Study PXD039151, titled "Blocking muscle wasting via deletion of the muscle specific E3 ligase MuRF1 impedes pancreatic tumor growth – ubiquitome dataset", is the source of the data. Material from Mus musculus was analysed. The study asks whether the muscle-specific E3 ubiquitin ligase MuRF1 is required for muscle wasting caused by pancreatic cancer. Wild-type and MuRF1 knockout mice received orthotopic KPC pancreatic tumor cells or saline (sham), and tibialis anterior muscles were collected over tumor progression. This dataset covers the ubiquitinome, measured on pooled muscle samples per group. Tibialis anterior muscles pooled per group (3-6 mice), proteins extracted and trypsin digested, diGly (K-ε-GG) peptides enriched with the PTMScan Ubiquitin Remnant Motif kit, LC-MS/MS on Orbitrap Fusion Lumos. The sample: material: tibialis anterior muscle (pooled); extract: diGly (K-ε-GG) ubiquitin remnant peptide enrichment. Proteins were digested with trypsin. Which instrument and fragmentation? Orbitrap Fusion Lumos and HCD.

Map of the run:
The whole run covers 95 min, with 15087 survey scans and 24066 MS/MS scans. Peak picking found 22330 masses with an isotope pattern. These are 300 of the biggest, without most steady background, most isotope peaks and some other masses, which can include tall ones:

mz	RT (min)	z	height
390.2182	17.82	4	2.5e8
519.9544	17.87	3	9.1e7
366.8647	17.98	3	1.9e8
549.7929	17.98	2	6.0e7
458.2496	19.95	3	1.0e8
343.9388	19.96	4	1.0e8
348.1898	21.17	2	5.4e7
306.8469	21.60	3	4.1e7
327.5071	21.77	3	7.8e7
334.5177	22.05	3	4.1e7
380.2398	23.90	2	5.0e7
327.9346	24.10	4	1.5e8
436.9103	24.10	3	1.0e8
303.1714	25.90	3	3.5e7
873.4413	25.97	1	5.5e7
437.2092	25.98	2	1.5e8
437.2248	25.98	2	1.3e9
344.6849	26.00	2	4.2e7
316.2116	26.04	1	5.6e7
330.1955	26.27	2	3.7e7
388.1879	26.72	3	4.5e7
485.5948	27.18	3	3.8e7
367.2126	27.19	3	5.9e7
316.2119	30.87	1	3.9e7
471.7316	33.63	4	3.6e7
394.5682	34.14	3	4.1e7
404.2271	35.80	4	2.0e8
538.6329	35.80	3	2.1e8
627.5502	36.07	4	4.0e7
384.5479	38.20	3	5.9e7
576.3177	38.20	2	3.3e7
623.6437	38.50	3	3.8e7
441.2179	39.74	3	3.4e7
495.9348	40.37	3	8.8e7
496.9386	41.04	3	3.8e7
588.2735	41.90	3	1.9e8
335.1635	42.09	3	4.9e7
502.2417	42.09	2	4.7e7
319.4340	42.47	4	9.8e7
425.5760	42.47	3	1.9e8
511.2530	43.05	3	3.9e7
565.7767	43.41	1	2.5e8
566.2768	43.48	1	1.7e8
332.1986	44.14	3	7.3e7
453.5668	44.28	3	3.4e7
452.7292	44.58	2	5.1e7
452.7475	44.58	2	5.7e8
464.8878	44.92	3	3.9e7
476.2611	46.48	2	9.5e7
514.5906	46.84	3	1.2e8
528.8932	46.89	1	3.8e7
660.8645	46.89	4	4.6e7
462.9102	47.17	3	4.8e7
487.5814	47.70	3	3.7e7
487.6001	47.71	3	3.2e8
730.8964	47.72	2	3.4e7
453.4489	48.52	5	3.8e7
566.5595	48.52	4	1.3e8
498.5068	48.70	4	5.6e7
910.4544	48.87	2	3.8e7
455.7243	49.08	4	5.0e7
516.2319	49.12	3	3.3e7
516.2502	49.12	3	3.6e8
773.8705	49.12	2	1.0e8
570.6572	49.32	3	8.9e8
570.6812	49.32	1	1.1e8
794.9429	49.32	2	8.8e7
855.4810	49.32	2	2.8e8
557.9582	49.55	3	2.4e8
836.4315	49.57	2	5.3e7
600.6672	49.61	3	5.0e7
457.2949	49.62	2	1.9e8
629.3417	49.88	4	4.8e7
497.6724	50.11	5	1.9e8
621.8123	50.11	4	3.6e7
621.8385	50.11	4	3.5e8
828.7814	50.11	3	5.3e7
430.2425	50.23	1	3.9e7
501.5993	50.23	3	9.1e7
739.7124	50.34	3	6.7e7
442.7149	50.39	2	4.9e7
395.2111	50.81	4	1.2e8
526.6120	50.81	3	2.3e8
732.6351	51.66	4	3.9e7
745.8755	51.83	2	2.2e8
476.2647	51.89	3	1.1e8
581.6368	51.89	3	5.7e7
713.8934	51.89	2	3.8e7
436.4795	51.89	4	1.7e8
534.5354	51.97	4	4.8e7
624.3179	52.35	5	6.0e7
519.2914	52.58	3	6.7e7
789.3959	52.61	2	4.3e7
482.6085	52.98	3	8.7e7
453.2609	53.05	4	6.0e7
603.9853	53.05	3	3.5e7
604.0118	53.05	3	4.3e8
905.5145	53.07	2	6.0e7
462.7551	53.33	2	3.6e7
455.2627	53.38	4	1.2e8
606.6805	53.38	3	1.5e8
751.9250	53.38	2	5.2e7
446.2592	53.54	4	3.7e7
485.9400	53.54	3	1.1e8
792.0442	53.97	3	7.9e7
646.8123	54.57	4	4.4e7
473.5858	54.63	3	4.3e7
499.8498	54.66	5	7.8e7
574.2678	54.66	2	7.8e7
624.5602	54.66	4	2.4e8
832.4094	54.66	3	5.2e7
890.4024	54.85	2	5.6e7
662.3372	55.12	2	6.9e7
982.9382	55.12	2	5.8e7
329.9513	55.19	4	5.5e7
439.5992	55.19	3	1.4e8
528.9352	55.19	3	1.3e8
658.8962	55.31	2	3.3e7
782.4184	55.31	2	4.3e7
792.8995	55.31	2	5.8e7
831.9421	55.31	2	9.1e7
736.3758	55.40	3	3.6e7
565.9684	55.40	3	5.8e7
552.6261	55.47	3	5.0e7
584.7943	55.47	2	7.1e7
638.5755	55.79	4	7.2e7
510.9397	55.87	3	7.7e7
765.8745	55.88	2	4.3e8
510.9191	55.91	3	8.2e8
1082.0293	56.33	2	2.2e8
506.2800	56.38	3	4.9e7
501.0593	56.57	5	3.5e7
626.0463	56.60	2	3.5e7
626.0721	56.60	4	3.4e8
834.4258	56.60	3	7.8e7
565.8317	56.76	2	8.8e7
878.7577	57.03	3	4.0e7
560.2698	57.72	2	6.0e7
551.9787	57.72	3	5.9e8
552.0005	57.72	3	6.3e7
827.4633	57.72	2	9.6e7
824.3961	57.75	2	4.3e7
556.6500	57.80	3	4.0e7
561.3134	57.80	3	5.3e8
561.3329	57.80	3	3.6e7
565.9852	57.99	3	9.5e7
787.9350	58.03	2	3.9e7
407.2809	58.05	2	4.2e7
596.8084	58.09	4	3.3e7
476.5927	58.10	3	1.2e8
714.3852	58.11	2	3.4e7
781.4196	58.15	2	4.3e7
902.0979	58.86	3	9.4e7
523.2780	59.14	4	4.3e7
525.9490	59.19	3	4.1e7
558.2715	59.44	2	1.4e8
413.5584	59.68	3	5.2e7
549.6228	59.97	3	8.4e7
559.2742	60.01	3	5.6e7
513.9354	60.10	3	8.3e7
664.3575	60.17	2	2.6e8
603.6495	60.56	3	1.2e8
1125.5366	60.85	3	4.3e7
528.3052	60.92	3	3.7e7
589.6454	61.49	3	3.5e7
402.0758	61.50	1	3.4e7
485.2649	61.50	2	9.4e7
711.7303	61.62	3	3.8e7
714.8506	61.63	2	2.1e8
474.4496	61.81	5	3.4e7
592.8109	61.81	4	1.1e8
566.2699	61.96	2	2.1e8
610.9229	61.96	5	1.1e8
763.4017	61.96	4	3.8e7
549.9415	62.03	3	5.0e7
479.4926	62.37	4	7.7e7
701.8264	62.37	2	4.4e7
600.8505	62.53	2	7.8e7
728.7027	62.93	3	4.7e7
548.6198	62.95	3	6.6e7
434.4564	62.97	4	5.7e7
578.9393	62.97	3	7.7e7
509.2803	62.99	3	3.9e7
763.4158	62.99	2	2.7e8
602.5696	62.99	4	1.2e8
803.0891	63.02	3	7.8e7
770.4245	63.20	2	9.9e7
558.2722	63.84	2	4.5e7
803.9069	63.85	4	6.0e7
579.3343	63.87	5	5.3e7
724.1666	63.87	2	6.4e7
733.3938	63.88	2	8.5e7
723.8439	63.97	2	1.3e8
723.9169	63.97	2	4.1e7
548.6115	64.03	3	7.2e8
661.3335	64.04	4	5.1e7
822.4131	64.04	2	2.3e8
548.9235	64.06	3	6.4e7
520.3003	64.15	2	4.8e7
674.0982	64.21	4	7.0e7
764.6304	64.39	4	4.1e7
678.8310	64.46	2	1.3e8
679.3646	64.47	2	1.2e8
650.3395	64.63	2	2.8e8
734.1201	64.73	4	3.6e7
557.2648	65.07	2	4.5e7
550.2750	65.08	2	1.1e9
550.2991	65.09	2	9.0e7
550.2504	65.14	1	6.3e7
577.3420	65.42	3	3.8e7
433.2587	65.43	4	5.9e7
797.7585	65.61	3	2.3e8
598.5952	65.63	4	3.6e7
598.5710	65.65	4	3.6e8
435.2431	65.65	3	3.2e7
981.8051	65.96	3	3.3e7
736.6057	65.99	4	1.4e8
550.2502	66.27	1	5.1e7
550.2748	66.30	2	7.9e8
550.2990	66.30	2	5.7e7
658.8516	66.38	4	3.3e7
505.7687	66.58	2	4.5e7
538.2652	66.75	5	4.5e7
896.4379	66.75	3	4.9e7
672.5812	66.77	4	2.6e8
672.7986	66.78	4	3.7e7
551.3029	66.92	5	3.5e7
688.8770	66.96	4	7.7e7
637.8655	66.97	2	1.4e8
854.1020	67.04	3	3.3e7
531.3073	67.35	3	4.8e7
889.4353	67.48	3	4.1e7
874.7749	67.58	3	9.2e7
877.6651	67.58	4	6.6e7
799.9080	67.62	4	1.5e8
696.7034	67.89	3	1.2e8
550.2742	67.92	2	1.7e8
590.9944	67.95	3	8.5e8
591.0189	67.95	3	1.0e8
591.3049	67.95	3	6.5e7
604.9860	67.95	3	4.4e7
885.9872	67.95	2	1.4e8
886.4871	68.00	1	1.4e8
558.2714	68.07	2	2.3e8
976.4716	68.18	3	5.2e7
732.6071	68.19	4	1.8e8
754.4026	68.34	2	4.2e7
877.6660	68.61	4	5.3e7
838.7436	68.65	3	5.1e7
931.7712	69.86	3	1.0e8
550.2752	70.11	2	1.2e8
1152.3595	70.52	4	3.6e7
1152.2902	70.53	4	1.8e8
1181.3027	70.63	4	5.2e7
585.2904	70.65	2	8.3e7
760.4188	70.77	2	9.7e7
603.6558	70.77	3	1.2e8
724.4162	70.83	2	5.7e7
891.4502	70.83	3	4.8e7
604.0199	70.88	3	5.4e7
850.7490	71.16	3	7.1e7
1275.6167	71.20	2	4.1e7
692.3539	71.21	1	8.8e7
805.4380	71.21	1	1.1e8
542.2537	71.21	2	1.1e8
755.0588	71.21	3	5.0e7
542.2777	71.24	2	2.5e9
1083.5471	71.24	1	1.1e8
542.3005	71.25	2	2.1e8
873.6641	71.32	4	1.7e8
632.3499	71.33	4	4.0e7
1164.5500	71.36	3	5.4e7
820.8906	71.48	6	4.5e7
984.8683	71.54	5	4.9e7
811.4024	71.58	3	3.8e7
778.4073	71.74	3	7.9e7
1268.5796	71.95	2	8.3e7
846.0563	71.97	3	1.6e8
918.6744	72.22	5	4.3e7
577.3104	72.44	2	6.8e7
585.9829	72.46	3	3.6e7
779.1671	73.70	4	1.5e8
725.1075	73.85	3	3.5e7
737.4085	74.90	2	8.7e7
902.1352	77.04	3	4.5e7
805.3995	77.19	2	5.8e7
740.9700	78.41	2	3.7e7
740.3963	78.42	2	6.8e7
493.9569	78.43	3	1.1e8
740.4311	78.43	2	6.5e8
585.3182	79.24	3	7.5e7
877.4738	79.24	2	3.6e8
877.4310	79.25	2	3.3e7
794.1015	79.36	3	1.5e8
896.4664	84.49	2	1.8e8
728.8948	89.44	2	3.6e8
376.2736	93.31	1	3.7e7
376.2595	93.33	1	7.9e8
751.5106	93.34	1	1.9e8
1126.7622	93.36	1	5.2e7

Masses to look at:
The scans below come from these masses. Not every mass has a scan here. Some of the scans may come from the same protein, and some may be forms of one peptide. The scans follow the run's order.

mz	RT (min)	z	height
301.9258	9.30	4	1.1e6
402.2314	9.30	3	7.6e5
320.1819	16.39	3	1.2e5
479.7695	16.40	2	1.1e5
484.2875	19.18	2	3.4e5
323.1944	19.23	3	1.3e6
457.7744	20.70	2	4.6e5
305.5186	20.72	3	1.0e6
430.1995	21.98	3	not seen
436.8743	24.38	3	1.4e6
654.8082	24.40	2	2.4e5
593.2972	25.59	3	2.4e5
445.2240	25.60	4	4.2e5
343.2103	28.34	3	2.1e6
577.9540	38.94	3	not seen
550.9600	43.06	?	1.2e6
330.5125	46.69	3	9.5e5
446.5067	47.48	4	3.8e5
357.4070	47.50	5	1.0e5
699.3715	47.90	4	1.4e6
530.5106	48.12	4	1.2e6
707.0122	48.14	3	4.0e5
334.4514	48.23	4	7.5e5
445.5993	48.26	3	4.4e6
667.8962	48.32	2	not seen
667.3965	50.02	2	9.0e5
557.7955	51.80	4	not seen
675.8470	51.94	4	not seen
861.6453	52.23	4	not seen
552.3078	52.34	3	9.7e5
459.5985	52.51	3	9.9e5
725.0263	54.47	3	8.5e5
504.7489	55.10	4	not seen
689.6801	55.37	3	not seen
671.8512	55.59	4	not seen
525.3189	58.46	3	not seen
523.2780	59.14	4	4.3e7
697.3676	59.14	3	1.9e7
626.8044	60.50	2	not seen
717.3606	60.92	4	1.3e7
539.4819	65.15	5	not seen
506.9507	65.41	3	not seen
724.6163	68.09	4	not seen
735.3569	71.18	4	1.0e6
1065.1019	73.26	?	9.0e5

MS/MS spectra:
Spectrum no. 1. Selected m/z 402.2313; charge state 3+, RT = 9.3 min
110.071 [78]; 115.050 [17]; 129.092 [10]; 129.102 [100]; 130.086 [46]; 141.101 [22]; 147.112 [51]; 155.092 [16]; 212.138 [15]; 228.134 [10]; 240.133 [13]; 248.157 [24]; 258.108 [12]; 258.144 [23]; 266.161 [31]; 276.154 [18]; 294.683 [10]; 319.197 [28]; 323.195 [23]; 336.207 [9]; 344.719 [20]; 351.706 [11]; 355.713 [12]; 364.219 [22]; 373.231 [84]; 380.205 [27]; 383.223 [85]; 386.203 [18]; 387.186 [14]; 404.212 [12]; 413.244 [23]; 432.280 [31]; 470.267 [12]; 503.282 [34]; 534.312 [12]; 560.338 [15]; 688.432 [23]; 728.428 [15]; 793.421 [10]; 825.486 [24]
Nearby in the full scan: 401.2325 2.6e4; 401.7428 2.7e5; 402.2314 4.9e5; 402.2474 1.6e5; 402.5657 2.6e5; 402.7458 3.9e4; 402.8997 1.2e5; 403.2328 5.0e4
Top hit: HK(+114.04)PPKVQEK
Probability correct: 98%
Other candidates: n/a
Marked peaks:
  129.102 y1-H2O
  110.071 immonium H
  147.112 y1
  130.086 y1-NH3
  503.282 y4
  380.205 b2
  825.486 y7
  413.244 y7++
  258.144 y2-H2O
  276.154 y2
  386.203 y3-H2O
  728.428 y6
  387.186 y3-NH3
  355.713 y6-H2O++
  534.312 y8++
  404.212 y3
  351.706 b5++

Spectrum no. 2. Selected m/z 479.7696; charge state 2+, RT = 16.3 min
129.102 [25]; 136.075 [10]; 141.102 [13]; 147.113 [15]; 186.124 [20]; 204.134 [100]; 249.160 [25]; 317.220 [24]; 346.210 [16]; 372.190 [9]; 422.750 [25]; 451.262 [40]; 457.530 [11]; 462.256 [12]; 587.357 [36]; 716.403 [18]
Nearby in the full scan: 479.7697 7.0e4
Top hit: K(+114.04)ELQAAGK
Probability correct: 99%
Other candidates: n/a
Marked peaks:
  204.134 y2
  587.357 y6
  129.102 y1-H2O
  186.124 y2-H2O
  716.403 y7
  346.210 y4
  147.113 y1
  372.190 b2

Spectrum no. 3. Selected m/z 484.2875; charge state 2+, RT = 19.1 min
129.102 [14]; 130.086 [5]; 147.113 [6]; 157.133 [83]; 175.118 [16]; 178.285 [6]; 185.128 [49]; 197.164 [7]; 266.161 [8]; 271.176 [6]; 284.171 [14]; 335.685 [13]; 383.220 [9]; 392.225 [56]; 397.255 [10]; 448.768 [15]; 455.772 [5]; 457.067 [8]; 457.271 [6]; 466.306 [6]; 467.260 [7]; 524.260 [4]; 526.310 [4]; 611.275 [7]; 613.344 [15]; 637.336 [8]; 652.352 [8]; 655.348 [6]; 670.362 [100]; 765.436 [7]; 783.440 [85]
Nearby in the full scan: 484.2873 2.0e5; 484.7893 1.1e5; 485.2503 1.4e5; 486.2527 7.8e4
Top hit: ALLGSK(+114.04)HK
Probability correct: 99%
Other candidates: n/a
Marked peaks:
  670.362 y5
  783.440 y6
  157.133 a2
  392.225 y6++
  185.128 b2
  613.344 y4
  448.768 y7++
  129.102 y1-H2O
  284.171 y2
  335.685 y5++
  383.220 y6-H2O++
  652.352 y5-H2O
  266.161 y2-H2O
  765.436 y6-H2O
  147.113 y1
  130.086 y1-NH3
  524.260 int GSK(+114.04)H
  526.310 y3

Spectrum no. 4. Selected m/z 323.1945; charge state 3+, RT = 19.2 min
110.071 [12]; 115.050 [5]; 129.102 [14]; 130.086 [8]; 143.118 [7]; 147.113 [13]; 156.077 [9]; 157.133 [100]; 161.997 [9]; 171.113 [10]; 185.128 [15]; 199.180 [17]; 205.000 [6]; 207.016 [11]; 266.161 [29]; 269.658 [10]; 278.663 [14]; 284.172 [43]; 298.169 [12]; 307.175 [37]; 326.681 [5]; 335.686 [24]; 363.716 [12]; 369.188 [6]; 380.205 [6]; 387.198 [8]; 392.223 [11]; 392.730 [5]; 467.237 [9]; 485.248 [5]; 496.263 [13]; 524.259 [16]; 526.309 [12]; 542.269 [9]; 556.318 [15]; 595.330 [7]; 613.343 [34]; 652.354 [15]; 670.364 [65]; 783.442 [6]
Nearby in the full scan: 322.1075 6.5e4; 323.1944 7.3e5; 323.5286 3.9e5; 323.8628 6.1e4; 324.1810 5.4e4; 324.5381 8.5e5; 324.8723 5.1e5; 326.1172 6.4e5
The same neutral mass as scan 3, in a different charge state and at about the same time. Shared peaks include that scan's y1, y2, y3, y4, y5, y5++, y6 and y6++.
Top hit: ALLGSK(+114.04)HK
Probability correct: 99%
Other candidates: n/a
Marked peaks:
  157.133 a2
  670.364 y5
  284.172 y2
  307.175 y4++
  613.343 y4
  266.161 y2-H2O
  335.686 y5++
  524.259 int GSK(+114.04)H
  185.128 b2
  652.354 y5-H2O
  129.102 y1-H2O
  147.113 y1
  298.169 y4-H2O++
  110.071 immonium H
  526.309 y3
  392.223 y6++
  171.113 int LG
  467.237 int SK(+114.04)H
  130.086 y1-NH3
  387.198 int GSK(+114.04)
  143.118 int LG-CO
  595.330 y4-H2O
  369.188 int GSK(+114.04)-H2O
  380.205 int K(+114.04)H
  783.442 y6
  326.681 y5-H2O++

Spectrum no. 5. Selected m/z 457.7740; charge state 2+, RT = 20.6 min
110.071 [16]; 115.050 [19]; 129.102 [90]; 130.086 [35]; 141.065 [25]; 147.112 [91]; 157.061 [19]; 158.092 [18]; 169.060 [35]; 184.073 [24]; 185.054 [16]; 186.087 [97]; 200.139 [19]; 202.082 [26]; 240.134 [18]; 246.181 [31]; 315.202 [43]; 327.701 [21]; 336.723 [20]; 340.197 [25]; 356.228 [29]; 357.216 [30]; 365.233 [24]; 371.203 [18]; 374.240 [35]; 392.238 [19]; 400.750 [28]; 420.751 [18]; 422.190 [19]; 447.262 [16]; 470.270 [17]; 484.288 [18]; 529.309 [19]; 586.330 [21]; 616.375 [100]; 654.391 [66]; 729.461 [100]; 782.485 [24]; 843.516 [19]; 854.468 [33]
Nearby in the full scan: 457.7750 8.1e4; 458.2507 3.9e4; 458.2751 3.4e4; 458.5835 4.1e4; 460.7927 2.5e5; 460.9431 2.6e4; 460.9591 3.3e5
Top hit: ANLK(+114.04)QVK
Probability correct: 99%
Other candidates: n/a
Marked peaks:
  616.375 y4
  729.461 y5
  186.087 b2
  147.112 y1
  129.102 y1-H2O
  169.060 b2-NH3
  130.086 y1-NH3
  374.240 y3
  246.181 y2
  357.216 y3-NH3
  356.228 y3-H2O
  365.233 y5++
  484.288 int LK(+114.04)Q
  371.203 int K(+114.04)Q
  158.092 a2
  470.270 int NLK(+114.04)

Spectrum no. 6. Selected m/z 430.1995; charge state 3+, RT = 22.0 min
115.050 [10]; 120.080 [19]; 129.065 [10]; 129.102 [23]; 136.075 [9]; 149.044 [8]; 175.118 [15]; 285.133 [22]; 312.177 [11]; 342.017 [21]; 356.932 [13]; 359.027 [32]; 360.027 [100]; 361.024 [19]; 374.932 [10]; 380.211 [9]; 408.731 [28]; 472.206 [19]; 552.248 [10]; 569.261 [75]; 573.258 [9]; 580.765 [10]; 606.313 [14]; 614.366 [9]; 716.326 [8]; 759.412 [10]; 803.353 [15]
Top hit: AGDK(+114.04)SFPC(+57.02)HR
Probability correct: 99%
Other candidates: n/a
Marked peaks:
  569.261 y4
  285.133 y4++
  120.080 immonium F
  472.206 y3
  175.118 y1
  803.353 y6
  312.177 y2
  129.065 b2
  580.765 y8++
  573.258 b5
  716.326 y5

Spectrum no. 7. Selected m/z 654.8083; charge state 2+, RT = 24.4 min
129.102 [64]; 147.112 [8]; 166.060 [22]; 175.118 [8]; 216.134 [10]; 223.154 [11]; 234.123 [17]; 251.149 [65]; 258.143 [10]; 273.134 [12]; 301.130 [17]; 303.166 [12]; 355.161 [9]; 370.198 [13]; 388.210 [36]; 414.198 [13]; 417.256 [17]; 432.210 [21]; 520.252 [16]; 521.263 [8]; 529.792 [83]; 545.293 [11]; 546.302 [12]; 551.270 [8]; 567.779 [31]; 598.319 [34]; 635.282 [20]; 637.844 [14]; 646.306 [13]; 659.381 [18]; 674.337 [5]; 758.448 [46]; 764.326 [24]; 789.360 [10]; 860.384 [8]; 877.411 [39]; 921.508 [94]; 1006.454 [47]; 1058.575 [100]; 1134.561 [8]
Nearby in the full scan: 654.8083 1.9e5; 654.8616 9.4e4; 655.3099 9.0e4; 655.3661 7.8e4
Top hit: SSKELEDMNQK
Probability correct: 99%
Other candidates: n/a
Marked peaks:
  129.102 y1-H2O
  1006.454 y8
  877.411 y7
  567.779 y9++
  764.326 y6
  432.210 b4
  635.282 y5
  520.252 y4
  414.198 b4-H2O
  303.166 b3
  545.293 b5
  789.360 b7
  258.143 y2-NH3
  860.384 y7-NH3
  1134.561 y9
  147.112 y1
  674.337 b6

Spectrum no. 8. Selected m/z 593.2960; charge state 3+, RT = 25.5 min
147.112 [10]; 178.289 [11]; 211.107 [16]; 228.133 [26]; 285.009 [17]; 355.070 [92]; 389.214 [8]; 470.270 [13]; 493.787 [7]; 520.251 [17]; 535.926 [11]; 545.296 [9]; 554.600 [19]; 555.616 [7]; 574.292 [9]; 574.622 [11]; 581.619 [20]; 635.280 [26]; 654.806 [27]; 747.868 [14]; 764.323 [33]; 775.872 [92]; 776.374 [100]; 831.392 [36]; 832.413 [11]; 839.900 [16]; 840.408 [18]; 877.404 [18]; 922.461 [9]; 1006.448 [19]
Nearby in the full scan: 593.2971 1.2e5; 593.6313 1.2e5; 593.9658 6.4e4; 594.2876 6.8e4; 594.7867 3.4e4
Relative to scan 7, this peptide measures about 469.26 Da heavier. The peaks in common include scan 7's y1, y4, y5, y6, y7 and y8.
Top hit: VQK(+114.04)SSKELEDMNQK
Probability correct: 98%
Other candidates: n/a
Marked peaks:
  776.374 y12++ M+1
  775.872 y12++
  831.392 y13-NH3++
  764.323 y6
  654.806 y11++
  228.133 b2
  635.280 y5
  1006.448 y8
  840.408 y13++ M+1
  877.404 y7
  520.251 y4
  211.107 b2-NH3
  839.900 y13++
  470.270 b3
  147.112 y1
  389.214 y3

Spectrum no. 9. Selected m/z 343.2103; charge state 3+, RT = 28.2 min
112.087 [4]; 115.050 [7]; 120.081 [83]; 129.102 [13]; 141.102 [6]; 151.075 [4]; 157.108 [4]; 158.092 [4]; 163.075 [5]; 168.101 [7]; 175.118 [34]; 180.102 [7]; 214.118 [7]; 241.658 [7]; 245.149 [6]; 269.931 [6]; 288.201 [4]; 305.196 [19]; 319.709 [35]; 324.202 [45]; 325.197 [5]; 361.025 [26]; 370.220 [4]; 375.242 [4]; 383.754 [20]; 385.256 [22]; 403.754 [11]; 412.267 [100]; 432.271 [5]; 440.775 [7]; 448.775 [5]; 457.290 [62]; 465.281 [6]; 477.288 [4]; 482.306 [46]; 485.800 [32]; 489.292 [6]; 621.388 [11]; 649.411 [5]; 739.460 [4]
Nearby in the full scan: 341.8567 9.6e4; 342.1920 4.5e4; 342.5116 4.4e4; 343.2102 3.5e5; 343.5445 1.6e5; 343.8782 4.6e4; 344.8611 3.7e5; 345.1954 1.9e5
Top hit: FK(+114.04)RPPLR
Probability correct: 99%
Other candidates: n/a
Marked peaks:
  120.081 immonium F
  482.306 y4
  319.709 y5++
  175.118 y1
  385.256 y3
  621.388 y5-NH3
  440.775 y6++
  241.658 y4++
  465.281 y4-NH3
  288.201 y2
  112.087 immonium R-NH3
  158.092 y1-NH3
  157.108 y1-H2O

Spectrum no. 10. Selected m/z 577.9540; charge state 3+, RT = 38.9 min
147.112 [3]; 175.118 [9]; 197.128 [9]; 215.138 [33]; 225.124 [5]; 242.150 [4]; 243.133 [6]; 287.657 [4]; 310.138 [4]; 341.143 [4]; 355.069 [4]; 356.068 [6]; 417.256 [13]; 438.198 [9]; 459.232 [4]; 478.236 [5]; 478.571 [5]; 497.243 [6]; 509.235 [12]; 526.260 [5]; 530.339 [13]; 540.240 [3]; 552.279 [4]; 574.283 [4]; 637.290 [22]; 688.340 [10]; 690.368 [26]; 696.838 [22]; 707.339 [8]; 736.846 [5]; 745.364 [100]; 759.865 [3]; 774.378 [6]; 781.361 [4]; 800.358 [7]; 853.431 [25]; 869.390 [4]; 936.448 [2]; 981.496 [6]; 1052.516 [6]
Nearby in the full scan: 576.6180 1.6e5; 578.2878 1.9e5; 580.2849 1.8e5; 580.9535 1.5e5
Top hit: ELPPDQAQYC(+57.02)IK(+114.04)R
Probability correct: 99%
Other candidates: n/a
Marked peaks:
  745.364 y11++
  215.138 a2
  690.368 y4
  853.431 y5
  637.290 int PPDQAQ
  696.838 y10++
  530.339 y3
  417.256 y2
  509.235 int PPDQA
  175.118 y1
  438.198 int PPDQ
  243.133 b2
  981.496 y6
  497.243 y11+++
  1052.516 y7
  736.846 y11-NH3++
  225.124 b2-H2O
  310.138 int PPD
  341.143 int PDQ
  540.240 int PDQAQ

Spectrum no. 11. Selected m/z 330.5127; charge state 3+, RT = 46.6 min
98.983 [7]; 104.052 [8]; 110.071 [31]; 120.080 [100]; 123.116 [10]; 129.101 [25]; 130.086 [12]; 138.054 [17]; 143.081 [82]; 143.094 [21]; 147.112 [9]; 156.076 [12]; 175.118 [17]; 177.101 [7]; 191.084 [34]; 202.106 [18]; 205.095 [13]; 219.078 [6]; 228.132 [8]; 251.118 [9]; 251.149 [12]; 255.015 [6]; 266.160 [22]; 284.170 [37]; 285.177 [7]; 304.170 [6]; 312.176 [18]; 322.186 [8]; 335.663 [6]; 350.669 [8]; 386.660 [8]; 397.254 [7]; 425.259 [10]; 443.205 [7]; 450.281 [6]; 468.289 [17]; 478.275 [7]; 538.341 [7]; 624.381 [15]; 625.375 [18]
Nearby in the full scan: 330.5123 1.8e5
Top hit: SMFGVAIHK
Probability correct: 99%
Other candidates: n/a
Marked peaks:
  120.080 immonium F
  284.170 y2
  191.084 a2
  110.071 immonium H
  129.101 y1-H2O
  266.160 y2-H2O
  468.289 y4
  624.381 y6
  205.095 int FG
  130.086 y1-NH3
  251.149 int IH
  147.112 y1
  322.186 int AIH
  104.052 immonium M
  228.132 int GVA
  397.254 y3
  177.101 int FG-CO
  219.078 b2
  450.281 y4-H2O

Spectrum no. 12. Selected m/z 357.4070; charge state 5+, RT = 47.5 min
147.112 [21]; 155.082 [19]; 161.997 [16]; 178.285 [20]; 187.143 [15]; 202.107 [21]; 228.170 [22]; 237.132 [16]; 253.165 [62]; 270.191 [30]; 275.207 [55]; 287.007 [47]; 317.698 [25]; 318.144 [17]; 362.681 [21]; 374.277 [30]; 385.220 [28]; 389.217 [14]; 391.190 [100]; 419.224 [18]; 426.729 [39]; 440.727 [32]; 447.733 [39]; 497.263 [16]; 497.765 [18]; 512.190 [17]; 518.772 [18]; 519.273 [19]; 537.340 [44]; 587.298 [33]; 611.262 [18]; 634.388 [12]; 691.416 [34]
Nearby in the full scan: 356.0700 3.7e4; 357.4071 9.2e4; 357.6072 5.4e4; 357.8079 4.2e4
Top hit: IRIDAMHGVVGPYVKK
Probability correct: 99%
Other candidates: n/a
Marked peaks:
  253.165 b2-NH3
  275.207 y2
  537.340 y4
  447.733 b8++
  691.416 y6
  270.191 b2
  374.277 y3
  385.220 int RID
  317.698 y5++
  228.170 int VK
  147.112 y1
  155.082 int GP
  419.224 b7++
  497.765 b9++ M+1
  318.144 int GPY
  497.263 b9++
  634.388 y5

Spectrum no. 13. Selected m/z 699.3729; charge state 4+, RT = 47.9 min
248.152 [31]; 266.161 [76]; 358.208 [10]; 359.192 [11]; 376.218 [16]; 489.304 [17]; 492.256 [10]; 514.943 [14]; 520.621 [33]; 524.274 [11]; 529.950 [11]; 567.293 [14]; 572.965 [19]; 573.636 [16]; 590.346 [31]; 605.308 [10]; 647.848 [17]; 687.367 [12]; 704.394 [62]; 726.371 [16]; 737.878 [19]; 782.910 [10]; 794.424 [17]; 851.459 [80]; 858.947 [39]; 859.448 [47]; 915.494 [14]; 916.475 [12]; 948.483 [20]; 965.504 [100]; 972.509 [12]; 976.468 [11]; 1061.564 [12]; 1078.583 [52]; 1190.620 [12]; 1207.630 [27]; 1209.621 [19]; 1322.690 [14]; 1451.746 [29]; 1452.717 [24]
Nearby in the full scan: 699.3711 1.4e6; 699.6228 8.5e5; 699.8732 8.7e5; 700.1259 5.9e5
Top hit: HKPPKVQEK(+114.04)C(+57.02)QLEINFNTLQTK
Probability correct: 55%
Other candidates: HKPPK(+114.04)VQEKC(+57.02)QLEINFNTLQTK - 30%
The fragments leave the site open.
Marked peaks (first sequence):
  965.504 y8
  851.459 y7
  266.161 b2
  704.394 y6
  1078.583 y9
  859.448 b13++ M+1
  858.947 b13++
  590.346 y5
  248.152 b2-H2O
  1207.630 y10
  948.483 y8-NH3
  572.965 b13+++
  737.878 b11++
  489.304 y4
  794.424 b12++
  376.218 y3
  915.494 b14++
  687.367 y6-NH3
  1061.564 y9-NH3
  972.509 b15++
  359.192 y3-NH3
  529.950 b12+++
  492.256 b11+++
  358.208 y3-H2O

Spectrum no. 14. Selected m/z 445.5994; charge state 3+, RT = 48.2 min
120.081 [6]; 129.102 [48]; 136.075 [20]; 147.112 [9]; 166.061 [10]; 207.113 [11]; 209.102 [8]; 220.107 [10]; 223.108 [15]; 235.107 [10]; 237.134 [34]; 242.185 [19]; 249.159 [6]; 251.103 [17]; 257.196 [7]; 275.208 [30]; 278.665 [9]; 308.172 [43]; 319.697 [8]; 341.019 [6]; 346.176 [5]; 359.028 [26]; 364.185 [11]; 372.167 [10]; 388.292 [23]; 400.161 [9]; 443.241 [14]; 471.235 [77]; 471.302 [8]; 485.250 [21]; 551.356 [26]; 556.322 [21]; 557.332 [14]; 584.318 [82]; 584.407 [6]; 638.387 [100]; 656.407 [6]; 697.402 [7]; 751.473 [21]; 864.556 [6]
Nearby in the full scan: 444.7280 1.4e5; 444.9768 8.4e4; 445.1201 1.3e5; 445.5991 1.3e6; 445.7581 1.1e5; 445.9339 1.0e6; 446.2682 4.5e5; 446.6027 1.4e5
Top hit: VHAYIISYLKK
Probability correct: 99%
Other candidates: n/a
Marked peaks:
  638.387 y5
  584.318 b5
  471.235 b4
  129.102 y1-H2O
  308.172 b3
  237.134 b2
  275.208 y2
  551.356 y4
  388.292 y3
  485.250 int HAYI
  751.473 y6
  556.322 a5
  136.075 immonium Y
  242.185 int LK
  251.103 int SY
  223.108 int SY-CO
  443.241 a4
  207.113 int AY-CO
  364.185 int ISY
  235.107 int AY
  372.167 int HAY
  147.112 y1
  209.102 int HA
  319.697 y5++
  697.402 b6
  257.196 y2-H2O
  864.556 y7
  346.176 int ISY-H2O

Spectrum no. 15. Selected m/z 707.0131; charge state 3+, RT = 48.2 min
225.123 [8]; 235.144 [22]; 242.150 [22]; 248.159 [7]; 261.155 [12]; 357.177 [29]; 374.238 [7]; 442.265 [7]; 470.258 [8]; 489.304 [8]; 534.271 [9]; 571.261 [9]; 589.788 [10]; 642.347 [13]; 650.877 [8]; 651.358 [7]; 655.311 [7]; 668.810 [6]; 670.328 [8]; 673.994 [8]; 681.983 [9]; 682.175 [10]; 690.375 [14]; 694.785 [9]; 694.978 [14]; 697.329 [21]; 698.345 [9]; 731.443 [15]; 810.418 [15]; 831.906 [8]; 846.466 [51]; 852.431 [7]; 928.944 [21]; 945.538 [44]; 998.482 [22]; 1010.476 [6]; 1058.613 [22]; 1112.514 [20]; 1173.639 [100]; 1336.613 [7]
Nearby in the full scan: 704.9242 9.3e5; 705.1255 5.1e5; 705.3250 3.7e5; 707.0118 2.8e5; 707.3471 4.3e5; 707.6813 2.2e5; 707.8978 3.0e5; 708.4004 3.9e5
Top hit: VYGHNVISHNGMIYC(+57.02)LGGK
Probability correct: 99%
Other candidates: n/a
Marked peaks:
  998.482 y9
  235.144 a2
  928.944 y17++
  697.329 y6
  1112.514 y10
  810.418 y7
  261.155 y3
  589.788 b11++
  534.271 y5
  571.261 b5
  831.906 y15++
  670.328 b6
  655.311 b12++
  852.431 b8-H2O
  1336.613 y12
  374.238 y4
  668.810 y12++
  1010.476 y18++

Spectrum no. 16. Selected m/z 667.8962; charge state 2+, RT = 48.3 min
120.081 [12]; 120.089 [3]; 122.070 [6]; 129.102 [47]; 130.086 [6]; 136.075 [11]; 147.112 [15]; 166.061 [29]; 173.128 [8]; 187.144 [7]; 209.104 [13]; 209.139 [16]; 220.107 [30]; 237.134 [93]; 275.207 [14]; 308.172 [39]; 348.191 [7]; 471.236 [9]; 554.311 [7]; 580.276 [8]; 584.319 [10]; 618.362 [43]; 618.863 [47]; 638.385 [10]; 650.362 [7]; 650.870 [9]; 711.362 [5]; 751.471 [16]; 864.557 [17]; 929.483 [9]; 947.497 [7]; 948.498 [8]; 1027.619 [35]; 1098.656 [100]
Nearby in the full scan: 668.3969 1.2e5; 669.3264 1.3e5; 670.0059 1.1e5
Same neutral mass as scan 14, at another charge and at about the same time. Recurring here: scan 14's b3, b4, b5, y1, y2, y5, y6 and y7.
Top hit: VHAYIISYLKK
Probability correct: 99%
Other candidates: n/a
Marked peaks:
  1098.656 y9
  237.134 b2
  129.102 y1-H2O
  618.863 y10++ M+1
  618.362 y10++
  308.172 b3
  1027.619 y8
  864.557 y7
  751.471 y6
  209.139 a2
  147.112 y1
  275.207 y2
  209.104 int HA
  136.075 immonium Y
  638.385 y5
  584.319 b5
  929.483 b8-H2O
  471.236 b4
  948.498 b8 M+1
  947.497 b8
  348.191 int AYI
  130.086 y1-NH3

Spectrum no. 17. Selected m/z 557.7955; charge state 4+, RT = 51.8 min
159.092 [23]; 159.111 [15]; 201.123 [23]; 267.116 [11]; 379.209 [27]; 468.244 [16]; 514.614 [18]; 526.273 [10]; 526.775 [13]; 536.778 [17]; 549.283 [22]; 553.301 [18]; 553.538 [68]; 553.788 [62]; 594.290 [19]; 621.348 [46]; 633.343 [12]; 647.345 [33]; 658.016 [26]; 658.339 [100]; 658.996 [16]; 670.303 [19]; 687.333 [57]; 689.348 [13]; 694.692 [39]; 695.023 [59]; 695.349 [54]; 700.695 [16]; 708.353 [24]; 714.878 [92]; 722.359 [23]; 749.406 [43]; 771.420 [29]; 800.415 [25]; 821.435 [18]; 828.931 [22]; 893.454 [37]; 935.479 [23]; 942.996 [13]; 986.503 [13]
Top hit: KQSVEDILKDHWQK(+114.04)FGR
Probability correct: 99%
Other candidates: n/a
Marked peaks:
  658.339 y9++
  714.878 y10++
  553.538 prec-NH3++++
  553.788 prec-NH3++++ M+1
  687.333 b6
  621.348 y4
  749.406 y5
  893.454 y13++
  647.345 b11++
  771.420 y11++
  379.209 y3
  658.016 y15+++
  800.415 b7
  159.092 immonium W
  935.479 y6
  828.931 y12++
  594.290 y8++
  670.303 b6-NH3
  553.301 prec-H2O++++
  514.614 y11+++
  536.778 y7++
  468.244 y6++
  700.695 y16+++
  986.503 y15++
  942.996 y14++

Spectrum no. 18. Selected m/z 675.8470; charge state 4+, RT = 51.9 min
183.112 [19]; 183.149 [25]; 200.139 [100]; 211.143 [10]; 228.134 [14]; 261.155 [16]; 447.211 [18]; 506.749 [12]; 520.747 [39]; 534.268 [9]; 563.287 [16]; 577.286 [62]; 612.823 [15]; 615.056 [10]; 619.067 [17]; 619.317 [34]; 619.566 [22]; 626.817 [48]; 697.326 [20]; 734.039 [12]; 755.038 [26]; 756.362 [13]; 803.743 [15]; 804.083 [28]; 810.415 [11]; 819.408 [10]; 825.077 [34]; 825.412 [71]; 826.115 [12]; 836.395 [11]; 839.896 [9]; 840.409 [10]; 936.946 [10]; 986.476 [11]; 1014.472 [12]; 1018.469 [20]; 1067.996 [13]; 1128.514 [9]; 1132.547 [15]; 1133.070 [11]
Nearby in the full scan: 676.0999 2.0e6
Against scan 15, this peptide measures about 581.34 Da heavier. Shared peaks include that scan's y3, y5, y6 and y7.
Top hit: NLPIKVYGHNVISHNGM(+15.99)IYC(+57.02)LGGK
Probability correct: 99%
Other candidates: n/a
Marked peaks:
  200.139 a2
  825.412 y22+++ M+1
  619.317 y22++++ M+1
  825.077 y22+++
  755.038 y20+++
  619.566 y22++++ M+2
  1018.469 y18++
  697.326 y6
  619.067 y22++++
  261.155 y3
  228.134 b2
  1067.996 y19++
  1014.472 y9
  986.476 y18-CH4SO++
  810.415 y7
  936.946 y17++
  534.268 y5
  1128.514 y10
  839.896 y15++

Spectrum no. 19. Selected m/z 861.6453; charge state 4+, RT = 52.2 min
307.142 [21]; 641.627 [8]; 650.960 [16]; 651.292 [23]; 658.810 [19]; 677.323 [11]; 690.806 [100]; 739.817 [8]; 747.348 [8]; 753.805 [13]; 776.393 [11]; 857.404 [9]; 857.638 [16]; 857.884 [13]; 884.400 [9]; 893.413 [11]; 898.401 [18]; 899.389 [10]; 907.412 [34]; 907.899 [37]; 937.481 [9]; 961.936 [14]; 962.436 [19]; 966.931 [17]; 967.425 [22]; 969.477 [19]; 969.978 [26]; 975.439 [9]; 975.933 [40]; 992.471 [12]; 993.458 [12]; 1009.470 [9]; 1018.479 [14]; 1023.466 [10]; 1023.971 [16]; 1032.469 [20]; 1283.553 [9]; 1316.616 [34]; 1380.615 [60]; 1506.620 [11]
Top hit: ESEKENYLSEHC(+57.02)PPLHIPGSM(+15.99)SEVQELC(+57.02)K
Probability correct: 90%
Other candidates: n/a
Marked peaks:
  690.806 y12++
  1380.615 y12
  975.933 b16++
  907.412 b15++
  1316.616 y12-CH4SO
  969.978 y17++ M+1
  651.292 b16+++ M+1
  967.425 b16-NH3++
  307.142 y2
  1032.469 b17++
  658.810 y12-CH4SO++
  969.477 y17++
  898.401 b15-H2O++
  966.931 b16-H2O++
  1023.971 b17-NH3++
  650.960 b16+++
  753.805 b12++
  992.471 y8
  993.458 b8
  677.323 y5
  776.393 y6
  1506.620 b12
  1023.466 b17-H2O++
  857.404 prec-NH3++++
  1283.553 y11
  975.439 b8-H2O
  747.348 y13++

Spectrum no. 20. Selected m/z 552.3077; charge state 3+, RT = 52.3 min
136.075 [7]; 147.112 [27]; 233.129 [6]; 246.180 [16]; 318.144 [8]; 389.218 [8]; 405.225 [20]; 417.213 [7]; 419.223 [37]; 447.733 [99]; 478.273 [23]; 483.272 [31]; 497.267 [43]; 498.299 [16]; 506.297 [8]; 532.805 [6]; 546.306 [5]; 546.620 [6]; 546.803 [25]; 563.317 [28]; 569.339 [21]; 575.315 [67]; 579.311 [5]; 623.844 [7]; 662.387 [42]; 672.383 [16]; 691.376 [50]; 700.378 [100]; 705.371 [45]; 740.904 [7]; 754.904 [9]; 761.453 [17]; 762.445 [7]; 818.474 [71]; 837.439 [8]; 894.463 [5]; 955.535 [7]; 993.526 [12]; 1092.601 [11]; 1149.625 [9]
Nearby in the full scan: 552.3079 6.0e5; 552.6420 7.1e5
Compared with scan 12, this peptide measures about 128.10 Da lighter. Recurring here: that scan's b7++, b8++, b9++ and y1. Moved by the same mass: that scan's y3 to 246.180 (y2 here), y5 to 506.297 (y4 here), y6 to 563.317 (y5 here).
Top hit: IRIDAMHGVVGPYVK
Probability correct: 99%
Other candidates: n/a
Marked peaks:
  700.378 b6
  447.733 b8++
  818.474 y8
  575.315 b11++
  705.371 b13++
  497.267 b9++
  662.387 y6
  419.223 b7++
  563.317 y5
  147.112 y1
  546.803 b10++
  478.273 y9++
  569.339 b5
  761.453 y7
  672.383 a6
  246.180 y2
  498.299 b4
  993.526 b9
  1092.601 b10
  1149.625 b11
  754.904 b14++
  837.439 b7
  506.297 y4
  318.144 int GPY
  417.213 int VGPY
  623.844 b12++
  136.075 immonium Y
  955.535 y9
  546.306 prec-H2O+++
  579.311 y11++
  894.463 b8

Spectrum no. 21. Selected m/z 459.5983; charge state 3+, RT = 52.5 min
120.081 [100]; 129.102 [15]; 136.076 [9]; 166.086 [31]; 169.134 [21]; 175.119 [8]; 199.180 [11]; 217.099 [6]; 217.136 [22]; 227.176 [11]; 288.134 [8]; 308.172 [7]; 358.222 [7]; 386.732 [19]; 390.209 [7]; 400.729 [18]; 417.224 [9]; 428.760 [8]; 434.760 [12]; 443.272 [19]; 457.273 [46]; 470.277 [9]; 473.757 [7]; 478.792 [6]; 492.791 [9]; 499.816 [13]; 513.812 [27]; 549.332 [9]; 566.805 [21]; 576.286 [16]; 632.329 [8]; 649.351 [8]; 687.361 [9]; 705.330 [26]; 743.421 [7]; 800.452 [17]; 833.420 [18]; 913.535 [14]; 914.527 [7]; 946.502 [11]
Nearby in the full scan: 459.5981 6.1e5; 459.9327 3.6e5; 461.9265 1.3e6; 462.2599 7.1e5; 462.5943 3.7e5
Top hit: GLHHK(+114.04)ILLANF
Probability correct: 99%
Other candidates: n/a
Marked peaks:
  120.081 immonium F
  457.273 b7++
  166.086 y1
  513.812 b8++
  400.729 b6++
  800.452 b6
  913.535 b7
  199.180 int IL-CO
  227.176 int IL
  687.361 b5
  549.332 b9++
  308.172 b3

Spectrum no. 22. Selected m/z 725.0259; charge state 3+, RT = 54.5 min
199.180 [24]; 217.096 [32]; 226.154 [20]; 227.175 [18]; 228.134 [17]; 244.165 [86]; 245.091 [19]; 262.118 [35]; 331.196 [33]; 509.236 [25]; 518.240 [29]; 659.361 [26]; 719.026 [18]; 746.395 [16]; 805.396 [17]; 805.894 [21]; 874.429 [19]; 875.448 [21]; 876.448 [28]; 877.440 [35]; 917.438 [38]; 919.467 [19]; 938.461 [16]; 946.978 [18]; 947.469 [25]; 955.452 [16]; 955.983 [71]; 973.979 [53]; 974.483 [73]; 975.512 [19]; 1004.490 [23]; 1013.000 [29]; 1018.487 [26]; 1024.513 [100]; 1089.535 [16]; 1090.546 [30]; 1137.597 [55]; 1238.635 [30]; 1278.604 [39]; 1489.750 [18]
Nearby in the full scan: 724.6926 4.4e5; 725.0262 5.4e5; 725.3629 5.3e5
Top hit: NC(+57.02)LVGENFTIKIADFGMSR picked at isotope +1
Probability correct: 40%
Other candidates: HSANPNPRLHMPM(+15.99)NRNNR picked at isotope +1 - 15%
The evidence is split between these peptides.
Marked peaks (first sequence):
  1024.513 y9
  1137.597 y10
  217.096 y4-NH3++
  1238.635 y11
  805.894 y14-H2O++
  719.026 prec-NH3+++

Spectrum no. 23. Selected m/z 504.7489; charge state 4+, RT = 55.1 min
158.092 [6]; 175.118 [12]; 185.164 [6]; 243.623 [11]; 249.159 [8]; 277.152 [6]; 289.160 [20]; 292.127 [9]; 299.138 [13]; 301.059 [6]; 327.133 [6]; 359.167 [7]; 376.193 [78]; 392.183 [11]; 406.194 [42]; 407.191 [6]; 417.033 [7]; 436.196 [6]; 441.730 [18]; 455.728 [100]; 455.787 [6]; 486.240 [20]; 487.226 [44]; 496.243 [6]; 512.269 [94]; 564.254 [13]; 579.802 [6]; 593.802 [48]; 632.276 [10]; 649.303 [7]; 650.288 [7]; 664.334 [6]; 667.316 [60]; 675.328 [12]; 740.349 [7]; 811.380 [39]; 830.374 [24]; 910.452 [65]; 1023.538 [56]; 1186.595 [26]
Top hit: HRPSFDAVLYYYQSGGR
Probability correct: 99%
Other candidates: n/a
Marked peaks:
  455.728 b8++
  512.269 b9++
  376.193 y4
  910.452 b8
  667.316 y6
  1023.538 b9
  593.802 b10++
  487.226 y5-NH3
  406.194 b7++
  811.380 b7
  1186.595 b10
  830.374 y7
  486.240 y5-H2O
  289.160 y3
  299.138 int YY-CO
  175.118 y1
  675.328 b11++
  243.623 y5-H2O++
  292.127 int YQ
  249.159 int LY-CO
  649.303 y6-H2O
  740.349 b6
  650.288 y6-NH3
  359.167 y4-NH3
  407.191 y14++++
  327.133 int YY
  158.092 y1-NH3
  277.152 int LY

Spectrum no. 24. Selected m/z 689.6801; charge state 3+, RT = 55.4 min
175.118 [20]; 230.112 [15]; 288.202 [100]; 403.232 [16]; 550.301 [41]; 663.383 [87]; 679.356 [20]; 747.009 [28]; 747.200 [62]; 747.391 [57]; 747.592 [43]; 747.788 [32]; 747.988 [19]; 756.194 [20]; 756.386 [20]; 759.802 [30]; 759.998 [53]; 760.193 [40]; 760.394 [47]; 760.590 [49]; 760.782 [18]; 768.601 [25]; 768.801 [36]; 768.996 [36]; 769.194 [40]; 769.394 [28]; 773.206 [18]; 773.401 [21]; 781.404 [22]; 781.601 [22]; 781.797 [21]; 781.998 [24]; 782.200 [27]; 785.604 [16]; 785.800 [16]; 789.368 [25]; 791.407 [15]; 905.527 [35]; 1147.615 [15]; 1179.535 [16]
Top hit: SSKELEDMNQK(+114.04)LFDLR
Probability correct: 99%
Other candidates: n/a
Marked peaks:
  288.202 y2
  663.383 y5
  550.301 y4
  905.527 y6
  789.368 b7
  175.118 y1
  403.232 y3
  1147.615 y8

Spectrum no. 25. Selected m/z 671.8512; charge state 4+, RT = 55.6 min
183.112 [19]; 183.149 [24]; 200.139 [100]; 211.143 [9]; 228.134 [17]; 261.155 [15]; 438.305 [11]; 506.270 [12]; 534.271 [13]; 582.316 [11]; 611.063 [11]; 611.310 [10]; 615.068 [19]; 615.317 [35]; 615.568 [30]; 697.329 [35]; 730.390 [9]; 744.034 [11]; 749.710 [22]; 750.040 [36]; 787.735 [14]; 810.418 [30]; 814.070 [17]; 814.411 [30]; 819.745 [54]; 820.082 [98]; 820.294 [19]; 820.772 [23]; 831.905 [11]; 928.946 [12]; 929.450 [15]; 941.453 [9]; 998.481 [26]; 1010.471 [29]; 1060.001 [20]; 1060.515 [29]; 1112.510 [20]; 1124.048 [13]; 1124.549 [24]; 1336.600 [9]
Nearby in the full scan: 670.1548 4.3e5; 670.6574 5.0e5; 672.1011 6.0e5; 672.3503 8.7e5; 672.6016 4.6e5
Compared with scan 18, this peptide measures about 15.98 Da lighter. The peaks in common include that scan's b2, y3, y5, y6 and y7. Moved by the same mass, divided by the ion's charge: that scan's y9 to 998.481, y10 to 1112.510, y15++ to 831.905, y17++ to 928.946, y18++ to 1010.471.
Top hit: NLPIKVYGHNVISHNGMIYC(+57.02)LGGK
Probability correct: 99%
Other candidates: n/a
Marked peaks:
  200.139 a2
  820.082 y22+++ M+1
  819.745 y22+++
  750.040 y20+++ M+1
  615.317 y22++++ M+1
  697.329 y6
  810.418 y7
  615.568 y22++++ M+2
  1010.471 y18++
  998.481 y9
  183.149 int LP-CO
  1124.549 y20++ M+1
  749.710 y20+++
  1060.001 y19++
  1112.510 y10
  615.068 y22++++
  228.134 b2
  261.155 y3
  929.450 y17++ M+1
  1124.048 y20++
  534.271 y5
  928.946 y17++
  438.305 int PIKV
  831.905 y15++
  941.453 y8
  211.143 int LP
  1336.600 y12

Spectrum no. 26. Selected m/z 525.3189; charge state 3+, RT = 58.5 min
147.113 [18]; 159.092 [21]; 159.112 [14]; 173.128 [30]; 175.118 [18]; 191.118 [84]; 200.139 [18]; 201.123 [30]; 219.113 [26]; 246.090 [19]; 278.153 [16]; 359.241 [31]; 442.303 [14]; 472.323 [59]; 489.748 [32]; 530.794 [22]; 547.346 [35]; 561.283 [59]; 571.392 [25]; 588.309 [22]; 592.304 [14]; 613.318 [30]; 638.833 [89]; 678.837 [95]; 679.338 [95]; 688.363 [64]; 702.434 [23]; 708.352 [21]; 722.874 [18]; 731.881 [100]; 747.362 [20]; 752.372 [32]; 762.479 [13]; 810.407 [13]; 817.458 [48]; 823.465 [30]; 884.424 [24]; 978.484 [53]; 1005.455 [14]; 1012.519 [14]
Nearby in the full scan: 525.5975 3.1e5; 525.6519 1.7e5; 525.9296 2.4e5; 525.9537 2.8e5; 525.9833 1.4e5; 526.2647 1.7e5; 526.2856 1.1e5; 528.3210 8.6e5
Top hit: KTVIIEETITTVVK
Probability correct: 90%
Other candidates: n/a
Marked peaks:
  547.346 y5
  173.128 y3++
  147.113 y1
  442.303 b4
Probable second peptide in the scan: AFMNVKHWPWMK [z=3] - b2 219.113, y2 278.153, y4 561.283, y5 747.362, y6 884.424, y7 1012.519

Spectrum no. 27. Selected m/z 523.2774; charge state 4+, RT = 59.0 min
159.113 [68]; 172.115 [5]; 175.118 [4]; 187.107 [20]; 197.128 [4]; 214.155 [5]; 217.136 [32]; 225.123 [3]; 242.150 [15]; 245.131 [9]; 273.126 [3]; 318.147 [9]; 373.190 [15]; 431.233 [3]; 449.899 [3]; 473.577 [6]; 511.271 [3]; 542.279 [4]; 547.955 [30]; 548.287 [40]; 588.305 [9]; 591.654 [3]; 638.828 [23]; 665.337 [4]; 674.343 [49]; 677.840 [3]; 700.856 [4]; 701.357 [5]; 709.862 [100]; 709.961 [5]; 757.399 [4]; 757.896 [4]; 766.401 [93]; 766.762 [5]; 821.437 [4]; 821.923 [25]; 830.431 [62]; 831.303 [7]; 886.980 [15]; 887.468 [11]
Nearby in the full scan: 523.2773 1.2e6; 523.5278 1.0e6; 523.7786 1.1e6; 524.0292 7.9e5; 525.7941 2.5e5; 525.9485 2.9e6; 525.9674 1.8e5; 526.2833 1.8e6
Top hit: SVMLQIAATELEKEESRR
Probability correct: 99%
Other candidates: n/a
Marked peaks:
  709.862 y12++
  766.401 y13++
  159.113 a2
  830.431 y14++
  674.343 y11++
  217.136 int ML-CO
  821.923 y14-NH3++
  638.828 y10++
  187.107 b2
  886.980 y15++
  242.150 int LQ
  373.190 int MLQ
  588.305 y9++
  318.147 b3
  245.131 int ML
  473.577 y12+++
  701.357 y12-NH3++
  214.155 int LQ-CO
  821.437 y14-H2O++
  700.856 y12-H2O++
  757.896 y13-NH3++
  175.118 y1
  757.399 y13-H2O++
  665.337 y11-H2O++
  511.271 y13+++
  591.654 y15+++
  449.899 y11+++
  431.233 b4

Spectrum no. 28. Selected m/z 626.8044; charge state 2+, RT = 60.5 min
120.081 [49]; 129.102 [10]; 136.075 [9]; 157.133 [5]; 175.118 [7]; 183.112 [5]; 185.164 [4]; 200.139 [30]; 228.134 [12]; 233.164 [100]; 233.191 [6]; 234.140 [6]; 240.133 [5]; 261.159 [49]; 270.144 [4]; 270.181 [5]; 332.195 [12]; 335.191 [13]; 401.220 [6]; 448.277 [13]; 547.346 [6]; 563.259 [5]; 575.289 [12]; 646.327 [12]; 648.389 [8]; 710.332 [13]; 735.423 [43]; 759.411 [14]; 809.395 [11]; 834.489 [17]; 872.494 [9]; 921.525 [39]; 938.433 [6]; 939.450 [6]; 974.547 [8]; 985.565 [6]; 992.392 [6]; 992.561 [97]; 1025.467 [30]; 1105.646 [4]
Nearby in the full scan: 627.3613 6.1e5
Top hit: NLSEVFDC(+57.02)IR
Probability correct: 90%
Other candidates: n/a
Marked peaks:
  120.081 immonium F
  200.139 a2
  1025.467 y8
  710.332 y5
  228.134 b2
  809.395 y6
  175.118 y1
  938.433 y7
  563.259 y4
Probable second peptide in the scan: FLASVSTVLTSK [z=2] - b2 261.159, b3 332.195, y3 335.191, y4 448.277, y5 547.346, y6 648.389, y7 735.423, y8 834.489, y9 921.525, y10 992.561, y11 1105.646

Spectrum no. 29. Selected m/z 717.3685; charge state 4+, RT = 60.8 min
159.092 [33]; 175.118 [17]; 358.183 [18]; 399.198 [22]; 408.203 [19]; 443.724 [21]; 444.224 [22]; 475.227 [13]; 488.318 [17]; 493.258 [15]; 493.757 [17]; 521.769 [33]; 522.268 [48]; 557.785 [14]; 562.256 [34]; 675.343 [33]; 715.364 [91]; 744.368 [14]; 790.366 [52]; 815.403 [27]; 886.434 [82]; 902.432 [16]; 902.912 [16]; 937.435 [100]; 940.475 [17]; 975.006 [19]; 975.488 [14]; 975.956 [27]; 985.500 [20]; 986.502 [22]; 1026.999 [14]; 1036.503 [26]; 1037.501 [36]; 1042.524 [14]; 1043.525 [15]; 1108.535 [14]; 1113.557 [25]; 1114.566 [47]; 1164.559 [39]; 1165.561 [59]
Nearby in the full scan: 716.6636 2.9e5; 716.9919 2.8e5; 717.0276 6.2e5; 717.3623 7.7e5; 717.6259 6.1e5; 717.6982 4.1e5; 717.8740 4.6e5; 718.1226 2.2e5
Top hit: GLFITIHDKGHIATM(+15.99)LNSWPEDNIK
Probability correct: 60%
Other candidates: n/a
Marked peaks:
  715.364 y6
  159.092 immonium W
  815.403 y14-H2O++
  985.500 y17++
  975.006 b18-NH3++
  358.183 y6++
Probable second peptide in the scan: RGTGGVDTAAVGAVFDISNADR [z=3] - y1 175.118, y4 475.227, y5 562.256, y6 675.343, b8 744.368, y7 790.366, b10 886.434, y8 937.435, y9 1036.503, b12 1042.524, b13 1113.557, y11 1164.559

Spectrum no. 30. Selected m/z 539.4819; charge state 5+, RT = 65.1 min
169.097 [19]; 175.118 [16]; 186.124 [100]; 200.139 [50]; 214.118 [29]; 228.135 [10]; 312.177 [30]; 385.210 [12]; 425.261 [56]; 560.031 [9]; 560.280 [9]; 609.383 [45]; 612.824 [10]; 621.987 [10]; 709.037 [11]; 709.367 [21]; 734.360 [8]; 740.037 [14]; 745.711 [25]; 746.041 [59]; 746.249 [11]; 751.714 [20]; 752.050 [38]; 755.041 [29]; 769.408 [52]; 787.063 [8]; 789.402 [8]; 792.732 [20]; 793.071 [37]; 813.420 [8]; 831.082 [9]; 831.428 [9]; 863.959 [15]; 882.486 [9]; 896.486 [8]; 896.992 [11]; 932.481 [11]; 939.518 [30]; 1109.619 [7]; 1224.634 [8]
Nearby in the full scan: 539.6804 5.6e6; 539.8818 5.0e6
Top hit: NVNIQNFHTSWKDGLGLC(+57.02)ALIHR
Probability correct: 99%
Other candidates: n/a
Marked peaks:
  186.124 a2
  425.261 y3
  769.408 y6
  200.139 int NI-CO
  609.383 y5
  752.050 y19+++ M+1
  312.177 y2
  939.518 y8
  214.118 b2
  709.367 y18+++ M+1
  751.714 y19+++
  175.118 y1
  863.959 y15++
  385.210 y6++
  932.481 y16++
  709.037 y18+++
  228.135 int NI
  612.824 y11++
  621.987 y16+++
  882.486 y7
  1224.634 y11
  813.420 y14++
  789.402 y20+++
  1109.619 y10

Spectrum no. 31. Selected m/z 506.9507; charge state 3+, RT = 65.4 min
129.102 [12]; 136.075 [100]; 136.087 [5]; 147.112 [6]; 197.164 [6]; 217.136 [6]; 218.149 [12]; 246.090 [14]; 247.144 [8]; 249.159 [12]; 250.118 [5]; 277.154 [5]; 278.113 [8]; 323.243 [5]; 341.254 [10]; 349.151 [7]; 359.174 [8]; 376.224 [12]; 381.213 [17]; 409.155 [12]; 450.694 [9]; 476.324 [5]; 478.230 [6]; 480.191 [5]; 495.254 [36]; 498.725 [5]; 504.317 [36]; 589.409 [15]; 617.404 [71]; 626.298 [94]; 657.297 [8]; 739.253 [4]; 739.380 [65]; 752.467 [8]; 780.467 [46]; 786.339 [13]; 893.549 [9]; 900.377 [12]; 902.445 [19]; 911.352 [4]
Top hit: KLVYLYLMNYAK
Probability correct: 99%
Other candidates: n/a
Marked peaks:
  136.075 immonium Y
  626.298 y5
  617.404 b5
  739.380 y6
  780.467 b6
  504.317 b4
  495.254 y4
  902.445 y7
  381.213 y3
  589.409 a5
  246.090 int MN
  409.155 int MNY
  218.149 y2
  249.159 int YL-CO
  376.224 int LVY
  129.102 y1-H2O
  341.254 b3
  893.549 b7
  752.467 a6
  359.174 int LMN
  278.113 int NY
  349.151 int NYA
  478.230 y4-NH3
  147.112 y1
  277.154 int YL
  250.118 int NY-CO
  476.324 a4
  323.243 b3-H2O
  480.191 int MNYA

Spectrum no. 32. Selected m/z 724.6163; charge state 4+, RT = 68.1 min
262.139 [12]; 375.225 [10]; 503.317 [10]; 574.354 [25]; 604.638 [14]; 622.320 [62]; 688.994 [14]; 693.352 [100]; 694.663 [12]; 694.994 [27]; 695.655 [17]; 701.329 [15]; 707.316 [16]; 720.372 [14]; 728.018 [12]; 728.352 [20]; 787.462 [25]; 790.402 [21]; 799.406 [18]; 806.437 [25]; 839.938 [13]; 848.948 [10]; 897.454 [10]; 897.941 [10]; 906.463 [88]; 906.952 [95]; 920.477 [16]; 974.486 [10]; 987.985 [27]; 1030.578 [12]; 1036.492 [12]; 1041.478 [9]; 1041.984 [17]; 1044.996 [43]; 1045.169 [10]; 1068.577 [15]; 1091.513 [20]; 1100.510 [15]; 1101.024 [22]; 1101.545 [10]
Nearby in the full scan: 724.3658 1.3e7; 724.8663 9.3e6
Top hit: no confident match

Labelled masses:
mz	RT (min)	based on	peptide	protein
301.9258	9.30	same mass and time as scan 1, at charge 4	HK(+114.04)PPKVQEK	Actn2 (or a close relative)
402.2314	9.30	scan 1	HK(+114.04)PPKVQEK	Actn2 (or a close relative)
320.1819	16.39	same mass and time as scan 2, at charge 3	K(+114.04)ELQAAGK	Gpi
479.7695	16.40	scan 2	K(+114.04)ELQAAGK	Gpi
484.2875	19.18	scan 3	ALLGSK(+114.04)HK	Tnni2 (or a close relative)
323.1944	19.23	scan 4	ALLGSK(+114.04)HK	Tnni2 (or a close relative)
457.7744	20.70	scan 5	ANLK(+114.04)QVK	Tnni2
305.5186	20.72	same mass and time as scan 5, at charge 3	ANLK(+114.04)QVK	Tnni2
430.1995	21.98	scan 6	AGDK(+114.04)SFPC(+57.02)HR	Klhl41
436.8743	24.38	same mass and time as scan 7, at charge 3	SSKELEDMNQK	Tnni2
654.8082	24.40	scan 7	SSKELEDMNQK	Tnni2
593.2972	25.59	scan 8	VQK(+114.04)SSKELEDMNQK	Tnni2
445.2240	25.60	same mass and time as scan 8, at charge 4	VQK(+114.04)SSKELEDMNQK	Tnni2
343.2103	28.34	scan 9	FK(+114.04)RPPLR	Tnni2 (or a close relative)
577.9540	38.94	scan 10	ELPPDQAQYC(+57.02)IK(+114.04)R	Actn2
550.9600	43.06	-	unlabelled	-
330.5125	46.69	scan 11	SMFGVAIHK	Klhl41
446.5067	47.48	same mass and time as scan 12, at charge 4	IRIDAMHGVVGPYVKK	Pgm1
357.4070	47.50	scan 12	IRIDAMHGVVGPYVKK	Pgm1
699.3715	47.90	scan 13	HKPPKVQEK(+114.04)C(+57.02)QLEINFNTLQTK (site uncertain)	Actn2 (or a close relative)
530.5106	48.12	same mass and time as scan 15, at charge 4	VYGHNVISHNGMIYC(+57.02)LGGK	Klhl41
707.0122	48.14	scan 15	VYGHNVISHNGMIYC(+57.02)LGGK	Klhl41
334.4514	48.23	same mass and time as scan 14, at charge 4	VHAYIISYLKK	Ehd2 (or a close relative)
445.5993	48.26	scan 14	VHAYIISYLKK	Ehd2 (or a close relative)
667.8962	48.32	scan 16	VHAYIISYLKK	Ehd2 (or a close relative)
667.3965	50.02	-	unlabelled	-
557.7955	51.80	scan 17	KQSVEDILKDHWQK(+114.04)FGR	Pgm1
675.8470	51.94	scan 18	NLPIKVYGHNVISHNGM(+15.99)IYC(+57.02)LGGK	Klhl41
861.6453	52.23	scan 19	ESEKENYLSEHC(+57.02)PPLHIPGSM(+15.99)SEVQELC(+57.02)K	Tnni2
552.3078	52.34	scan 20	IRIDAMHGVVGPYVK	Pgm1
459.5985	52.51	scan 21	GLHHK(+114.04)ILLANF	Gpi
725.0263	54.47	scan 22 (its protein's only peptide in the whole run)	NC(+57.02)LVGENFTIKIADFGMSR picked at isotope +1 (only a guess)	Ddr1, if the peptide is right (rests on one peptide)
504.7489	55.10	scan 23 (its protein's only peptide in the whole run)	HRPSFDAVLYYYQSGGR	Kcna7 (rests on one peptide)
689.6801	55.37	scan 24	SSKELEDMNQK(+114.04)LFDLR	Tnni2
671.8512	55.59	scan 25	NLPIKVYGHNVISHNGMIYC(+57.02)LGGK	Klhl41
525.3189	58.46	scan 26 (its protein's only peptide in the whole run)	KTVIIEETITTVVK	Obscn (rests on one peptide)
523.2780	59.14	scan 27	SVMLQIAATELEKEESRR	Tnni2
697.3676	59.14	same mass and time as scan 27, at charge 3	SVMLQIAATELEKEESRR	Tnni2
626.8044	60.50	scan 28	NLSEVFDC(+57.02)IR	Klhl41
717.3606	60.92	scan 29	GLFITIHDKGHIATM(+15.99)LNSWPEDNIK (uncertain)	Me3, if the peptide is right
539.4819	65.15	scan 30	NVNIQNFHTSWKDGLGLC(+57.02)ALIHR	Actn2
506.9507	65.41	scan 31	KLVYLYLMNYAK	Ap2b1 (or a close relative)
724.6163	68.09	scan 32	unlabelled	-
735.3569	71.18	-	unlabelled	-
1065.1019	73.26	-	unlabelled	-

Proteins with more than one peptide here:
- Scans 1, 10, 13 and 30: 4 peptides of Alpha-actinin-2 (Actn2, Q9JI91). These scans cover residues 170-192, 330-351 and 853-865 of its 894 residues. 2 of the peptides could also come from a close relative.
- Scans 2 and 21: 2 peptides of Glucose-6-phosphate isomerase (Gpi, P06745). These scans cover residues 419-429 and 447-454 of its 558 residues.
- Scans 3, 4, 5, 7, 8, 9, 19, 24 and 27: 8 peptides of Troponin I, fast skeletal muscle (Tnni2, P13412). These scans cover residues 20-66, 86-104, 107-113, 125-132 and 139-145 of its 182 residues. 2 of the peptides could also come from a close relative.
- Scans 6, 11, 15, 18, 25 and 28: 5 peptides of Kelch-like protein 41 (Klhl41, A2AUC9). These scans cover residues 39-48, 214-223, 432-455 and 486-494 of its 606 residues.
- Scans 12, 17 and 20: 3 peptides of Phosphoglucomutase-1 (Pgm1, Q9D0F9). These scans cover residues 220-235 and 406-422 of its 562 residues.